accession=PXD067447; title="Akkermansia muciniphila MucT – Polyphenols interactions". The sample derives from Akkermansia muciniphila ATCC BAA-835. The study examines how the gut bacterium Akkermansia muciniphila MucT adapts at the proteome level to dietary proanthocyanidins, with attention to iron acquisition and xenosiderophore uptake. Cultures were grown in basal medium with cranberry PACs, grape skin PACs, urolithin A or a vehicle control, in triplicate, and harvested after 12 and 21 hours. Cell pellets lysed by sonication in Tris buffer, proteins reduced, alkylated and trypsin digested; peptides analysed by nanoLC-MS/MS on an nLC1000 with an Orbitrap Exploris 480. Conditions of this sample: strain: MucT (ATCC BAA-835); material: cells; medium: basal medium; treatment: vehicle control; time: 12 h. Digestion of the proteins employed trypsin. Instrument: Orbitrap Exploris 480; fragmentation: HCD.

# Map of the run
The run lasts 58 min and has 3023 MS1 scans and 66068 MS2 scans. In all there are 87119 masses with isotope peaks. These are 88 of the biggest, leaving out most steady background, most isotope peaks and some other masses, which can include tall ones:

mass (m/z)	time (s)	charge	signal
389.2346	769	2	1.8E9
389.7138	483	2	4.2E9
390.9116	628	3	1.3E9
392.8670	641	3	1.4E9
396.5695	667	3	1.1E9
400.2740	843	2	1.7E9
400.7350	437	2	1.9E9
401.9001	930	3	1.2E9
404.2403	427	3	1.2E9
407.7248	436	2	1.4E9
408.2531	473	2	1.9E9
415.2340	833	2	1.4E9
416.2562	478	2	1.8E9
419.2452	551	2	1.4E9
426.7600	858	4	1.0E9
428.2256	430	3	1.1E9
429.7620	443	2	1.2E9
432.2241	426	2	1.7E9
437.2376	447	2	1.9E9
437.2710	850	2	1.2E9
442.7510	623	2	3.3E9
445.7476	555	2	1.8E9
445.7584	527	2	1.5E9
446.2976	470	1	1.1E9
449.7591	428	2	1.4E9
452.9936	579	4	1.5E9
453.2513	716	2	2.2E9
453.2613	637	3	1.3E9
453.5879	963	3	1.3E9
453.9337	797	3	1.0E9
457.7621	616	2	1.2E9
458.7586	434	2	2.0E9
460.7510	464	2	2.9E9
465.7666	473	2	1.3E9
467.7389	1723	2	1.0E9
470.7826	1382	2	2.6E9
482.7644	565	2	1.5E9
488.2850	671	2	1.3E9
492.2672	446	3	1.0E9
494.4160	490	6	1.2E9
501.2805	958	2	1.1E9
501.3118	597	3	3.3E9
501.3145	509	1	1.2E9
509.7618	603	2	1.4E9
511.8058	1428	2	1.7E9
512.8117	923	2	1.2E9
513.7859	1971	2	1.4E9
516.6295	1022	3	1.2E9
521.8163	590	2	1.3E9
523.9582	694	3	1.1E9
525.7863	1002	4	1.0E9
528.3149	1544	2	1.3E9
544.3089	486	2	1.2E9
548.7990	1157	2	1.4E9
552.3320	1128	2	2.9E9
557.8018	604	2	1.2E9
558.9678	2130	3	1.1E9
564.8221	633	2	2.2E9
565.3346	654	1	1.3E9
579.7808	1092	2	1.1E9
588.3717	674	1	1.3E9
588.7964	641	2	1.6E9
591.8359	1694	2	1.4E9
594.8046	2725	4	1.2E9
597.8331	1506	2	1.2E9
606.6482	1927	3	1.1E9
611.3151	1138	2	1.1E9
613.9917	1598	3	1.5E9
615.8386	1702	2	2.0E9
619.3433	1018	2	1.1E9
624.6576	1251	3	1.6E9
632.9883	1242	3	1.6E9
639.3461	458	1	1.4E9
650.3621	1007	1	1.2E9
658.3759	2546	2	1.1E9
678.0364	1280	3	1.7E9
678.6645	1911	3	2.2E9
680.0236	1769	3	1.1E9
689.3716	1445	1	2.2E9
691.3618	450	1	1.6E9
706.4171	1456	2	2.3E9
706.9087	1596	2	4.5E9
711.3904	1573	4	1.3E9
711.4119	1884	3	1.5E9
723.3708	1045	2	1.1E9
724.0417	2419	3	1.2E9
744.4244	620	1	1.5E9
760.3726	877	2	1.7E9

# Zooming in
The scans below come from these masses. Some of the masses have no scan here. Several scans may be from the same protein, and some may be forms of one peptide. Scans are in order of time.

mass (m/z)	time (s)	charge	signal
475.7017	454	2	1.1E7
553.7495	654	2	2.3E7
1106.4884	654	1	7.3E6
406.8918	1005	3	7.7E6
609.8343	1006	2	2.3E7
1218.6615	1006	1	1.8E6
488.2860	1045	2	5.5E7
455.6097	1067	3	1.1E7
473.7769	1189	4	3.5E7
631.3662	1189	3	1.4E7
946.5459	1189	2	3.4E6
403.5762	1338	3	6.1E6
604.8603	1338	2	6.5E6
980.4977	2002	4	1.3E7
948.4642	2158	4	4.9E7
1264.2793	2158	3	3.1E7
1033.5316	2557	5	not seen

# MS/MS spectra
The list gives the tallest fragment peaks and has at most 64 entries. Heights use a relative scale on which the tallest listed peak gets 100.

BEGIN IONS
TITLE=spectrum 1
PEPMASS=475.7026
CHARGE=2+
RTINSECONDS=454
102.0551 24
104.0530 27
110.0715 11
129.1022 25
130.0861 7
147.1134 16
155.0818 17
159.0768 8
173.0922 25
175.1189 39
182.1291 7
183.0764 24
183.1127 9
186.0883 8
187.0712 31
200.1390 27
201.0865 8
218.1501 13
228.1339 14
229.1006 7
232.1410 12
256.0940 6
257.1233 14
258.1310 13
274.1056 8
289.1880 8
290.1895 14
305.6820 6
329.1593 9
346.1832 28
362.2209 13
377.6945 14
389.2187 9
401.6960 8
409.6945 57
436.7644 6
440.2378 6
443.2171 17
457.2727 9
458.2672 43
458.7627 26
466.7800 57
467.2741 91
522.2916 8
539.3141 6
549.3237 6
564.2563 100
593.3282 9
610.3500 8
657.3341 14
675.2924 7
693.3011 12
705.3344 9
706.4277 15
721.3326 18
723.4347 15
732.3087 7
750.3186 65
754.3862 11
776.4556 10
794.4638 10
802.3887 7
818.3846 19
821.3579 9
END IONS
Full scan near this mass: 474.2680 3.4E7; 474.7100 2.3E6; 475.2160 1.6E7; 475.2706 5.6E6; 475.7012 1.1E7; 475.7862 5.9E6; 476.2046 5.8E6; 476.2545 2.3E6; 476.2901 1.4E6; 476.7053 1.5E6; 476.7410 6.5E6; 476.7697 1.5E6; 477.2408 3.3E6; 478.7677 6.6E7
Candidate sequences:
#1 EAGESMNGR [confident, 99%]
From: MotA/TolQ/ExbB proton channel (Amuc_0287, B2UMS3)
Annotation: 175.1189 [y1]; 232.1410 [y2]; 346.1832 [y3]; 564.2563 [y5]; 693.3011 [y6]; 750.3186 [y7]; 821.3579 [y8]; 201.0865 [b2]; 329.1593 [y3-NH3]; 675.2924 [y6-H2O]; 732.3087 [y7-H2O]; 183.0764 [b2-H2O]; 102.0551 [a1]; 173.0922 [a2]; 256.0940 [int GES-H2O]; 274.1056 [int GES]; 104.0530 [imm(M)]

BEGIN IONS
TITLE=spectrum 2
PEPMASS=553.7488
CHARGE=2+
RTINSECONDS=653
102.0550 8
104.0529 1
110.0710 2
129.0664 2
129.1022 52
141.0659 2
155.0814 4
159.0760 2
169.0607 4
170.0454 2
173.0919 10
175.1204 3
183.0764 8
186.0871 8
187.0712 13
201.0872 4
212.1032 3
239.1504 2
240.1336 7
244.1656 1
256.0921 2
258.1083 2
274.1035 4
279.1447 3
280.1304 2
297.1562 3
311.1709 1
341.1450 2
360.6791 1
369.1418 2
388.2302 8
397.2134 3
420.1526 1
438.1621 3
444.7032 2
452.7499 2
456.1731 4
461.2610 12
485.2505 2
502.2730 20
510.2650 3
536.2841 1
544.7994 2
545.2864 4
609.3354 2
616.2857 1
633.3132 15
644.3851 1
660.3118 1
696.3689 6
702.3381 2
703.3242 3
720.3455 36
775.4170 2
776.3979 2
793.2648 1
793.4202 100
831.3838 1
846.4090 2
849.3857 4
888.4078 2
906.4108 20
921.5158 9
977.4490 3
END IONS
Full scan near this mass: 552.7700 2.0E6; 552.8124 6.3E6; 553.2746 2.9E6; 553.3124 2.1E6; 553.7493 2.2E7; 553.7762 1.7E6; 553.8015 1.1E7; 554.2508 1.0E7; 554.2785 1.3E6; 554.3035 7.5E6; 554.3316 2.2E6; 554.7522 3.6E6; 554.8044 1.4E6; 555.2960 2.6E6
Against scan 1, this peptide measures about 156.09 Da heavier. Shared peaks include scan 1's b2. Moved by the same mass: scan 1's y2 to 388.2302 (y4 here), y3 to 502.2730 (y5 here), y5 to 720.3455 (y7 here), y6 to 849.3857 (y8 here), y7 to 906.4108 (y9 here).
Candidate sequences:
#1 EAGESMNGRGV [confident, 99%]
From: MotA/TolQ/ExbB proton channel (Amuc_0287, B2UMS3)
Annotation: 388.2302 [y4]; 502.2730 [y5]; 633.3132 [y6]; 720.3455 [y7]; 360.6791 [y7++]; 849.3857 [y8]; 906.4108 [y9]; 977.4490 [y10]; 201.0872 [b2]; 258.1083 [b3]; 485.2505 [y5-NH3]; 616.2857 [y6-NH3]; 702.3381 [y7-H2O]; 703.3242 [y7-NH3]; 831.3838 [y8-H2O]; 444.7032 [y9-H2O++]; 183.0764 [b2-H2O]; 369.1418 [b4-H2O]; 456.1731 [b5-H2O]; 102.0550 [a1]; 173.0919 [a2]; 256.0921 [int GES-H2O]; 274.1035 [int GES]; 104.0529 [imm(M)]

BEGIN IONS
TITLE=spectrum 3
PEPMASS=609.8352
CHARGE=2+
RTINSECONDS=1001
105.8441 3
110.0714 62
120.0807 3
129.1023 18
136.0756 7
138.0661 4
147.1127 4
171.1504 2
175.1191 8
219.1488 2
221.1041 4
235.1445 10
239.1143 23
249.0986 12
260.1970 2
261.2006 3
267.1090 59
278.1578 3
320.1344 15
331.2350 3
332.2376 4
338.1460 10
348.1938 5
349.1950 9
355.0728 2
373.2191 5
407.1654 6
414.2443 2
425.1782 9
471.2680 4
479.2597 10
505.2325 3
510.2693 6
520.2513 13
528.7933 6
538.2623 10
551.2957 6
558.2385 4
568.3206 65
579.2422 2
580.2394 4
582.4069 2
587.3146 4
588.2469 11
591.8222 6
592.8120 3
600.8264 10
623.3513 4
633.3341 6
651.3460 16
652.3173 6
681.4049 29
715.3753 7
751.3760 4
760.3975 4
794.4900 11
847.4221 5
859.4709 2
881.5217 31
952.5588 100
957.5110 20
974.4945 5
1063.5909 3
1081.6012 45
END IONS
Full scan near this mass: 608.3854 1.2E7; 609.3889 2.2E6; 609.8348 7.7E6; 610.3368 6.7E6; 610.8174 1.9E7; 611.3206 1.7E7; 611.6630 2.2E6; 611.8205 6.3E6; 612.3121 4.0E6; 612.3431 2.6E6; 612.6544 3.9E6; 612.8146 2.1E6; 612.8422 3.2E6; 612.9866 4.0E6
Candidate sequences:
#1 HEASILPGPAAR [confident, 99%]
From: MotA/TolQ/ExbB proton channel (Amuc_0287, B2UMS3)
Annotation: 175.1191 [y1]; 414.2443 [y4]; 471.2680 [y5]; 568.3206 [y6]; 681.4049 [y7]; 794.4900 [y8]; 881.5217 [y9]; 952.5588 [y10]; 1081.6012 [y11]; 267.1090 [b2]; 338.1460 [b3]; 425.1782 [b4]; 538.2623 [b5]; 651.3460 [b6]; 551.2957 [y6-NH3]; 1063.5909 [y11-H2O]; 249.0986 [b2-H2O]; 320.1344 [b3-H2O]; 407.1654 [b4-H2O]; 520.2513 [b5-H2O]; 633.3341 [b6-H2O]; 239.1143 [a2]; 510.2693 [a5]; 623.3513 [a6]; 600.8264 [prec-H2O++]; 110.0714 [imm(H)]

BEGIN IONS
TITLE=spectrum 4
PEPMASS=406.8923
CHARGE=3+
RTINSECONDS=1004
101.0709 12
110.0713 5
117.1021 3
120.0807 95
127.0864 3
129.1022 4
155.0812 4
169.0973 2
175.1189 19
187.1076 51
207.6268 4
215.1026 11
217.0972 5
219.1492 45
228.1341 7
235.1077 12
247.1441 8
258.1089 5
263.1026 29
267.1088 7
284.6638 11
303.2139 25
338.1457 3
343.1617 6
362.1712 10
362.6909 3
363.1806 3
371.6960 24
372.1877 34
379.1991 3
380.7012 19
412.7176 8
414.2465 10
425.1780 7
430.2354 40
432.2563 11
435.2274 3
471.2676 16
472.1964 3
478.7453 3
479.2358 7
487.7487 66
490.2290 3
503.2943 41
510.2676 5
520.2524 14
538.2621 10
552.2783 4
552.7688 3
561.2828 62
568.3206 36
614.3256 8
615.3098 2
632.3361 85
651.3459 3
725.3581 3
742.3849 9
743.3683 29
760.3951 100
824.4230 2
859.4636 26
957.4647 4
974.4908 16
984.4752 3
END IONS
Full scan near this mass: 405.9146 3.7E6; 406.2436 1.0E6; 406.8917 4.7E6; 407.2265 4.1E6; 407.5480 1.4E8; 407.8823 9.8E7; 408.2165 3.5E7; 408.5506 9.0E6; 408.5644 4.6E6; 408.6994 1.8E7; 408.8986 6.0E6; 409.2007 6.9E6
Same neutral mass as scan 3, at another charge and at about the same time. Shared peaks include scan 3's b3, b4, b5, b6, y1, y4, y5 and y6.
Candidate sequences:
#1 HEASILPGPAAR [probable, 90%]
From: MotA/TolQ/ExbB proton channel (Amuc_0287, B2UMS3)
Annotation: 175.1189 [y1]; 414.2465 [y4]; 207.6268 [y4++]; 471.2676 [y5]; 568.3206 [y6]; 284.6638 [y6++]; 267.1088 [b2]; 338.1457 [b3]; 425.1780 [b4]; 538.2621 [b5]; 651.3459 [b6]; 432.2563 [y9-H2O++]; 520.2524 [b5-H2O]; 510.2676 [a5]; 110.0713 [imm(H)]
Likely co-fragmented peptide: VFDVQEAEKR/3 at m/z 407.55, with 247.1441 [b2]; 303.2139 [y2]; 362.1712 [b3]; 503.2943 [y4]; 632.3361 [y5]; 760.3951 [y6]; 859.4636 [y7]; 974.4908 [y8]

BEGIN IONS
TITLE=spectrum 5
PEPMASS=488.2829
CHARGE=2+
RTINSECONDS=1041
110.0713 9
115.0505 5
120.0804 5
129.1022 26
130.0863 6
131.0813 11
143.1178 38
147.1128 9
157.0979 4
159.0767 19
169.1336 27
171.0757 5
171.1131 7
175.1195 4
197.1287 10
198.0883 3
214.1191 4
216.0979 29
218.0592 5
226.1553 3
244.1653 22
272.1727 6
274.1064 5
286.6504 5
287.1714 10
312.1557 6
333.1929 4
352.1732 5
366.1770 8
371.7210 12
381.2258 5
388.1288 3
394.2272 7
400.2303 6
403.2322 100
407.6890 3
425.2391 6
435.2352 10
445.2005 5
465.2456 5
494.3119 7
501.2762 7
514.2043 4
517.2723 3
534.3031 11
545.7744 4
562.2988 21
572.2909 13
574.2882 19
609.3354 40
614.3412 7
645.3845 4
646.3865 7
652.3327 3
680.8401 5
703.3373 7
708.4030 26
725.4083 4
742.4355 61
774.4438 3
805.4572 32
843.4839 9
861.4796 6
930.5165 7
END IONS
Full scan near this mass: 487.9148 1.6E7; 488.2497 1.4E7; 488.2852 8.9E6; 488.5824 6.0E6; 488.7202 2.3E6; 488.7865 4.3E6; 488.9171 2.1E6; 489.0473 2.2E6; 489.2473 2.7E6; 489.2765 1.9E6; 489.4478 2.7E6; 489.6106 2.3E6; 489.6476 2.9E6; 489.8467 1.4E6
Candidate sequences:
#1 GIPVDIHPK [probable, 90%]
From: DNA gyrase subunit B (gyrB, B2URM5)
Annotation: 147.1128 [y1]; 244.1653 [y2]; 381.2258 [y3]; 494.3119 [y4]; 609.3354 [y5]; 708.4030 [y6]; 805.4572 [y7]; 403.2322 [y7++]; 171.1131 [b2]; 129.1022 [y1-H2O]; 130.0863 [y1-NH3]; 226.1553 [y2-H2O]; 394.2272 [y7-H2O++]; 143.1178 [a2]; 312.1557 [int PVD]; 366.1770 [int DIH]; 425.2391 [int IPVD]; 465.2456 [int VDIH]; 562.2988 [int PVDIH]; 110.0713 [imm(H)]
Likely co-fragmented peptide: TGGVGGCSTPGRVWK/3 at m/z 487.91, with 159.0767 [b2]; 216.0979 [b3]; 333.1929 [y2]; 645.3845 [y5]; 742.4355 [y6]; 843.4839 [y7]; 930.5165 [y8]

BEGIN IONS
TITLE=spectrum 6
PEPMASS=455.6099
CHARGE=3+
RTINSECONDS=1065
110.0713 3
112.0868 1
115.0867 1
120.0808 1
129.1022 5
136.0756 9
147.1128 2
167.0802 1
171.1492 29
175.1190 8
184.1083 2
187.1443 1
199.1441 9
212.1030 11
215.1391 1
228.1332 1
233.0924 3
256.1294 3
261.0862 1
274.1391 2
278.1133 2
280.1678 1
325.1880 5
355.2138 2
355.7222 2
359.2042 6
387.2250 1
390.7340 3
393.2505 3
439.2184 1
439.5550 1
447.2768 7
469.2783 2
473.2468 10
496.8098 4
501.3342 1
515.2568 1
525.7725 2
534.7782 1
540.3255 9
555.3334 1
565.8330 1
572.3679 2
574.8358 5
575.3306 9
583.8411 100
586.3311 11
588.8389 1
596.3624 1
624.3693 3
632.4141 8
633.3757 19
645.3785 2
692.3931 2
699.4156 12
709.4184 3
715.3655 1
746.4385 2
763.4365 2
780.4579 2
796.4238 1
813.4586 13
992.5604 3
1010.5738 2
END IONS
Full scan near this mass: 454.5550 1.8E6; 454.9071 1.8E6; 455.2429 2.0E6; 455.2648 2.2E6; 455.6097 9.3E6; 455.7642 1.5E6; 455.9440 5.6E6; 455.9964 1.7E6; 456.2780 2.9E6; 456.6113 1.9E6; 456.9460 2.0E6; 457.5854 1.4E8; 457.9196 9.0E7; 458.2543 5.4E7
Candidate sequences:
#1 VVSSVLAHAGLRR [confident, 99%]
From: MotA/TolQ/ExbB proton channel (Amuc_0287, B2UMS3)
Annotation: 175.1190 [y1]; 572.3679 [y5]; 709.4184 [y6]; 355.2138 [y6++]; 780.4579 [y7]; 390.7340 [y7++]; 447.2768 [y8++]; 496.8098 [y9++]; 540.3255 [y10++]; 583.8411 [y11++]; 633.3757 [y12++]; 199.1441 [b2]; 555.3334 [y5-NH3]; 692.3931 [y6-NH3]; 763.4365 [y7-NH3]; 574.8358 [y11-H2O++]; 575.3306 [y11-NH3++]; 624.3693 [y12-H2O++]; 171.1492 [a2]; 256.1294 [int VSS-H2O]; 274.1391 [int VSS]; 387.2250 [int SSVL]; 110.0713 [imm(H)]; 112.0868 [imm(R-NH3)]

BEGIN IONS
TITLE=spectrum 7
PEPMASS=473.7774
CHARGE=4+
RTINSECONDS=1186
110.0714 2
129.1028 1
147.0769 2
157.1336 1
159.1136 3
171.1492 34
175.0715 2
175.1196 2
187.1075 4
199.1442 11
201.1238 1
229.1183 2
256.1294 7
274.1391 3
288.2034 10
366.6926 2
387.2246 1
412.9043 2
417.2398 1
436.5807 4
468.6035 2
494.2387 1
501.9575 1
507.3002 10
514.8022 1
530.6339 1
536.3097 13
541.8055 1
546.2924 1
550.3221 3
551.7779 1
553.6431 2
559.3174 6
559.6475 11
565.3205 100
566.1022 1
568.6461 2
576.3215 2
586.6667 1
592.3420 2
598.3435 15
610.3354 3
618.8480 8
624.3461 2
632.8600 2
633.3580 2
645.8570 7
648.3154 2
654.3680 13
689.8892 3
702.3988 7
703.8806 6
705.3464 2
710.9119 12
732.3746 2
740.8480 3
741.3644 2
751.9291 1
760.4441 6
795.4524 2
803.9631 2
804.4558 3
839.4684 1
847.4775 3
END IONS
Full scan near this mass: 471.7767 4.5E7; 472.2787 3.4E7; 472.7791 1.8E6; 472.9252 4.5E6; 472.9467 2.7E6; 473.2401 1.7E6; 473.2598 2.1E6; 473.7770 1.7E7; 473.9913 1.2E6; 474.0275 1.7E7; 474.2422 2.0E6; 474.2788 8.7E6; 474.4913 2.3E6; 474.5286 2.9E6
Relative to scan 6, this peptide measures about 527.27 Da heavier. Recurring here: scan 6's b2 and y1. Shifted by that mass, divided by the ion's charge: scan 6's y6++ to 618.8480 (y10++ here), y7++ to 654.3680 (y11++ here), y8++ to 710.9119 (y12++ here), y9++ to 760.4441 (y13++ here), y10++ to 803.9631 (y14++ here).
Candidate sequences:
#1 VVSSVLAHAGLRREELR [confident, 99%]
From: MotA/TolQ/ExbB proton channel (Amuc_0287, B2UMS3)
Annotation: 175.1196 [y1]; 288.2034 [y2]; 546.2924 [y4]; 514.8022 [y8++]; 550.3221 [y9++]; 618.8480 [y10++]; 412.9043 [y10+++]; 654.3680 [y11++]; 436.5807 [y11+++]; 710.9119 [y12++]; 760.4441 [y13++]; 507.3002 [y13+++]; 803.9631 [y14++]; 536.3097 [y14+++]; 847.4775 [y15++]; 565.3205 [y15+++]; 598.3435 [y16+++]; 199.1442 [b2]; 541.8055 [y9-NH3++]; 610.3354 [y10-NH3++]; 645.8570 [y11-NH3++]; 751.9291 [y13-NH3++]; 795.4524 [y14-NH3++]; 171.1492 [a2]; 147.0769 [int SS-CO]; 159.1136 [int VS-CO]; 175.0715 [int SS]; 187.1075 [int VS]; 256.1294 [int VSS-H2O]; 274.1391 [int VSS]; 387.2246 [int SSVL]; 110.0714 [imm(H)]

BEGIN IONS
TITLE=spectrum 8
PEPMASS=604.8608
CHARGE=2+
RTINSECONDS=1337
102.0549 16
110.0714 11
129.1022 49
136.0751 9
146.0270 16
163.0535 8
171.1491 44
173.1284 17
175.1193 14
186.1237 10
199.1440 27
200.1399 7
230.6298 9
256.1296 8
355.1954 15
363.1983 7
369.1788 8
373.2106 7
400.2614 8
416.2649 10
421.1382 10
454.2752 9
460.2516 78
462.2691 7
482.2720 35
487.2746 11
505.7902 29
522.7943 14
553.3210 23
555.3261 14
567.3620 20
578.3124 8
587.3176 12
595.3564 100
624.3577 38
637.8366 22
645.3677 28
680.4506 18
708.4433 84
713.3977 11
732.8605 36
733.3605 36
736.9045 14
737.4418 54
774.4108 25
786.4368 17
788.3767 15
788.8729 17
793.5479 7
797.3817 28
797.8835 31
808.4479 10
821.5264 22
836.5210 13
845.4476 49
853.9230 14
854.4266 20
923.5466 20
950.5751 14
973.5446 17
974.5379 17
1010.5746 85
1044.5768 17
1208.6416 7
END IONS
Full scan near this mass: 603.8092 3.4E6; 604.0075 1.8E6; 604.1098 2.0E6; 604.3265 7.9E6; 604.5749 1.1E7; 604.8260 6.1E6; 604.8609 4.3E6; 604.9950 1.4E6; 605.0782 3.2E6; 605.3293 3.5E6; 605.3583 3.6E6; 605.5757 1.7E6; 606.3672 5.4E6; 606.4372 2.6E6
Against scan 6, this peptide measures about 156.10 Da lighter. The peaks in common include scan 6's b2 and y1. Shifted by that mass, divided by the ion's charge: that scan's y5 to 416.2649 (y4 here), y6 to 553.3210 (y5 here), y7 to 624.3577 (y6 here), y10++ to 462.2691 (y9++ here), y11++ to 505.7902 (y10++ here).
Candidate sequences:
#1 VVSSVLAHAGLR [confident, 99%]
From: MotA/TolQ/ExbB proton channel (Amuc_0287, B2UMS3)
Annotation: 175.1193 [y1]; 416.2649 [y4]; 553.3210 [y5]; 624.3577 [y6]; 737.4418 [y7]; 836.5210 [y8]; 923.5466 [y9]; 462.2691 [y9++]; 1010.5746 [y10]; 505.7902 [y10++]; 555.3261 [y11++]; 199.1440 [b2]; 373.2106 [b4]; 355.1954 [b4-H2O]; 171.1491 [a2]; 110.0714 [imm(H)]

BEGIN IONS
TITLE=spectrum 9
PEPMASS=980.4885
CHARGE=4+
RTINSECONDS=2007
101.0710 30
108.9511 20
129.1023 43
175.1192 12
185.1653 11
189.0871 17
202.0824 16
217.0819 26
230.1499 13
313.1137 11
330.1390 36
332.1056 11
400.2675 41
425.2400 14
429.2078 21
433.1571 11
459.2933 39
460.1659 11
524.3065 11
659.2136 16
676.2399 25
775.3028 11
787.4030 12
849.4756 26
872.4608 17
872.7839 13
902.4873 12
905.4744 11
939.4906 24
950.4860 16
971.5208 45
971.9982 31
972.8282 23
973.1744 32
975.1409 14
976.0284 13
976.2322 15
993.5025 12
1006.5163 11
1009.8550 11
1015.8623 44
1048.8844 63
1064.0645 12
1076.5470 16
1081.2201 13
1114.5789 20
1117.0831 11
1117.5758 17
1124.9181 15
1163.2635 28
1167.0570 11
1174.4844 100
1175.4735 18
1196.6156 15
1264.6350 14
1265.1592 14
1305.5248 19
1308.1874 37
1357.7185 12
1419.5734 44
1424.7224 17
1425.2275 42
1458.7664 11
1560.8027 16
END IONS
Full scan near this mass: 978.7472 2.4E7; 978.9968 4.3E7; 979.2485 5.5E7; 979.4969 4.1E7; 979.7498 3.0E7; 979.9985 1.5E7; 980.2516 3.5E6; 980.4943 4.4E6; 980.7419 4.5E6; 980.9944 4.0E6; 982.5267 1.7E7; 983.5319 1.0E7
Candidate sequences:
#1 SEDTNEVVETTVSTTAQHEYGAAQIDKLEGLEAVRK [probable, 90%]
From: DNA gyrase subunit B (gyrB, B2URM5)
Annotation: 849.4756 [y16++]; 1064.0645 [y19++]; 1264.6350 [y23++]; 1308.1874 [y24++]; 872.4608 [y24+++]; 1357.7185 [y25++]; 905.4744 [y25+++]; 1458.7664 [y27++]; 972.8282 [y27+++]; 1015.8623 [y28+++]; 1048.8844 [y29+++]; 1124.9181 [y31+++]; 1196.6156 [y33+++]; 217.0819 [b2]; 332.1056 [b3]; 433.1571 [b4]; 676.2399 [b6]; 775.3028 [b7]; 129.1023 [y1-H2O]; 659.2136 [b6-NH3]; 189.0871 [a2]; 976.2322 [prec-NH3++++]; 460.1659 [int EDTN]; 101.0710 [imm(Q)]

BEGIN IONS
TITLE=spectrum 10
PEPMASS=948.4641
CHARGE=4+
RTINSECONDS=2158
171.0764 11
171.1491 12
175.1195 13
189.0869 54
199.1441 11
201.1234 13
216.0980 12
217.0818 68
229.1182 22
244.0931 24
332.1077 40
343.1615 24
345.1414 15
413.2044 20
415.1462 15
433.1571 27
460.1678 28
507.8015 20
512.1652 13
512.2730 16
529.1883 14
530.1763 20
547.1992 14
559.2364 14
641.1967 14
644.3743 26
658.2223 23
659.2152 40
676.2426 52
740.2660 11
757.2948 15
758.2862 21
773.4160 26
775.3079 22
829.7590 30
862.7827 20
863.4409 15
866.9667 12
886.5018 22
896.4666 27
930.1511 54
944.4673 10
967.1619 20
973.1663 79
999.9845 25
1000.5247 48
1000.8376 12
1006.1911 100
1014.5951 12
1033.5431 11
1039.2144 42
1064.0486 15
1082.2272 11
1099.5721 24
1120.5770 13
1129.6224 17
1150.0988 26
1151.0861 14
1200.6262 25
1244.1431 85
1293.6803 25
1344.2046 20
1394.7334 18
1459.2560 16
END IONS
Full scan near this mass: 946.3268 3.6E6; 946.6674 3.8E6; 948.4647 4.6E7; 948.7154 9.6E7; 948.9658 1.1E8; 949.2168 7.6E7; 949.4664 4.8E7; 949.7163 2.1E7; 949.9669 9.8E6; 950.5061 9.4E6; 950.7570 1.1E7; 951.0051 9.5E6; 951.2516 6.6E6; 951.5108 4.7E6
Against scan 9, the neutral mass is about 128.10 Da lighter. Shared peaks include scan 9's b2, b3, b4, b6 and b7. Moved by the same mass, divided by the ion's charge: that scan's y24++ to 1244.1431 (y23++ here), y24+++ to 829.7590 (y23+++ here), y25++ to 1293.6803 (y24++ here), y25+++ to 862.7827 (y24+++ here), y27++ to 1394.7334 (y26++ here).
Candidate sequences:
#1 SEDTNEVVETTVSTTAQHEYGAAQIDKLEGLEAVR [confident, 99%]
From: DNA gyrase subunit B (gyrB, B2URM5)
Annotation: 175.1195 [y1]; 644.3743 [y6]; 773.4160 [y7]; 886.5018 [y8]; 1014.5951 [y9]; 507.8015 [y9++]; 1129.6224 [y10]; 866.9667 [y16++]; 1064.0486 [y19++]; 1099.5721 [y20++]; 1150.0988 [y21++]; 1200.6262 [y22++]; 1244.1431 [y23++]; 829.7590 [y23+++]; 1293.6803 [y24++]; 862.7827 [y24+++]; 1344.2046 [y25++]; 896.4666 [y25+++]; 1394.7334 [y26++]; 930.1511 [y26+++]; 1459.2560 [y27++]; 973.1663 [y27+++]; 1006.1911 [y28+++]; 1039.2144 [y29+++]; 1082.2272 [y30+++]; 217.0818 [b2]; 332.1077 [b3]; 433.1571 [b4]; 547.1992 [b5]; 676.2426 [b6]; 775.3079 [b7]; 415.1462 [b4-H2O]; 529.1883 [b5-H2O]; 530.1763 [b5-NH3]; 658.2223 [b6-H2O]; 659.2152 [b6-NH3]; 757.2948 [b7-H2O]; 758.2862 [b7-NH3]; 189.0869 [a2]; 171.1491 [int VV-CO]; 199.1441 [int VV]; 201.1234 [int TV]; 216.0980 [int TN]; 229.1182 [int EV]; 244.0931 [int NE]; 343.1615 [int NEV]; 345.1414 [int TNE]; 460.1678 [int EDTN]

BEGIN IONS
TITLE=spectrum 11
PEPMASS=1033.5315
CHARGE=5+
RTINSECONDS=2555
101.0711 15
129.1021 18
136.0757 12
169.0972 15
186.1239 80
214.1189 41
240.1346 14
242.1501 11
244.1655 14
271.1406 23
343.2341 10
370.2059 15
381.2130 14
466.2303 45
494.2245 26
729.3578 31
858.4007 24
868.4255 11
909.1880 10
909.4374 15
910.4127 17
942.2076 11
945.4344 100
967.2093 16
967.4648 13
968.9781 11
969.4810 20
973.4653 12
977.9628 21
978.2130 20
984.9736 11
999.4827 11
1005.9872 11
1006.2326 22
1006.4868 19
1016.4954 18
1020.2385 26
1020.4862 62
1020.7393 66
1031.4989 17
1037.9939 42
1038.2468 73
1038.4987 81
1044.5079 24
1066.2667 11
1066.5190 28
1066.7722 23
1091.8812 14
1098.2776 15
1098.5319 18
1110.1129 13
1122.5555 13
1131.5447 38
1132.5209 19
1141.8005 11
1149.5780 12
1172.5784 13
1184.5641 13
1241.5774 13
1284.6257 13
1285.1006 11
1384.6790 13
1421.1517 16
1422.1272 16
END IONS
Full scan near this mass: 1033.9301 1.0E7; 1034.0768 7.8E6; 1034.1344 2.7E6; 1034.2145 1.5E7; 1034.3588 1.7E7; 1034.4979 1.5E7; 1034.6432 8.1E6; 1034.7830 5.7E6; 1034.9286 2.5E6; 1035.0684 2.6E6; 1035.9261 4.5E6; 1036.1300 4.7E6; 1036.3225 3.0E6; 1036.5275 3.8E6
Candidate sequences: not identified

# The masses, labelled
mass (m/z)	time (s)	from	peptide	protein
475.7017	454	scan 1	EAGESMNGR	MotA/TolQ/ExbB proton channel (B2UMS3)
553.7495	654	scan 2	EAGESMNGRGV	MotA/TolQ/ExbB proton channel (B2UMS3)
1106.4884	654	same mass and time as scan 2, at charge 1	EAGESMNGRGV	MotA/TolQ/ExbB proton channel (B2UMS3)
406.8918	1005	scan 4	HEASILPGPAAR	MotA/TolQ/ExbB proton channel (B2UMS3)
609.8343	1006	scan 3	HEASILPGPAAR	MotA/TolQ/ExbB proton channel (B2UMS3)
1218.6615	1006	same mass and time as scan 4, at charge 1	HEASILPGPAAR	MotA/TolQ/ExbB proton channel (B2UMS3)
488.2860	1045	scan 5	GIPVDIHPK	gyrB
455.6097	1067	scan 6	VVSSVLAHAGLRR	MotA/TolQ/ExbB proton channel (B2UMS3)
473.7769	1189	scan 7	VVSSVLAHAGLRREELR	MotA/TolQ/ExbB proton channel (B2UMS3)
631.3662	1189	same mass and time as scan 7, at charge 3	VVSSVLAHAGLRREELR	MotA/TolQ/ExbB proton channel (B2UMS3)
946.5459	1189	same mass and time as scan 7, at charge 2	VVSSVLAHAGLRREELR	MotA/TolQ/ExbB proton channel (B2UMS3)
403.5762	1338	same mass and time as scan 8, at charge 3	VVSSVLAHAGLR	MotA/TolQ/ExbB proton channel (B2UMS3)
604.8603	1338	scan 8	VVSSVLAHAGLR	MotA/TolQ/ExbB proton channel (B2UMS3)
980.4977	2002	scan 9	SEDTNEVVETTVSTTAQHEYGAAQIDKLEGLEAVRK	gyrB
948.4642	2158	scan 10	SEDTNEVVETTVSTTAQHEYGAAQIDKLEGLEAVR	gyrB
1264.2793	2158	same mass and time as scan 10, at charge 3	SEDTNEVVETTVSTTAQHEYGAAQIDKLEGLEAVR	gyrB
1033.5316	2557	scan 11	unassigned	-

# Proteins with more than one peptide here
- Scans 1, 2, 3, 4, 6, 7 and 8: 6 peptides of MotA/TolQ/ExbB proton channel (Amuc_0287, B2UMS3). These scans cover residues 61-89 and 206-216 of its 216 residues.
- Scans 5, 9 and 10: 3 peptides of DNA gyrase subunit B (gyrB, B2URM5). These scans cover residues 2-37 and 92-100 of its 852 residues.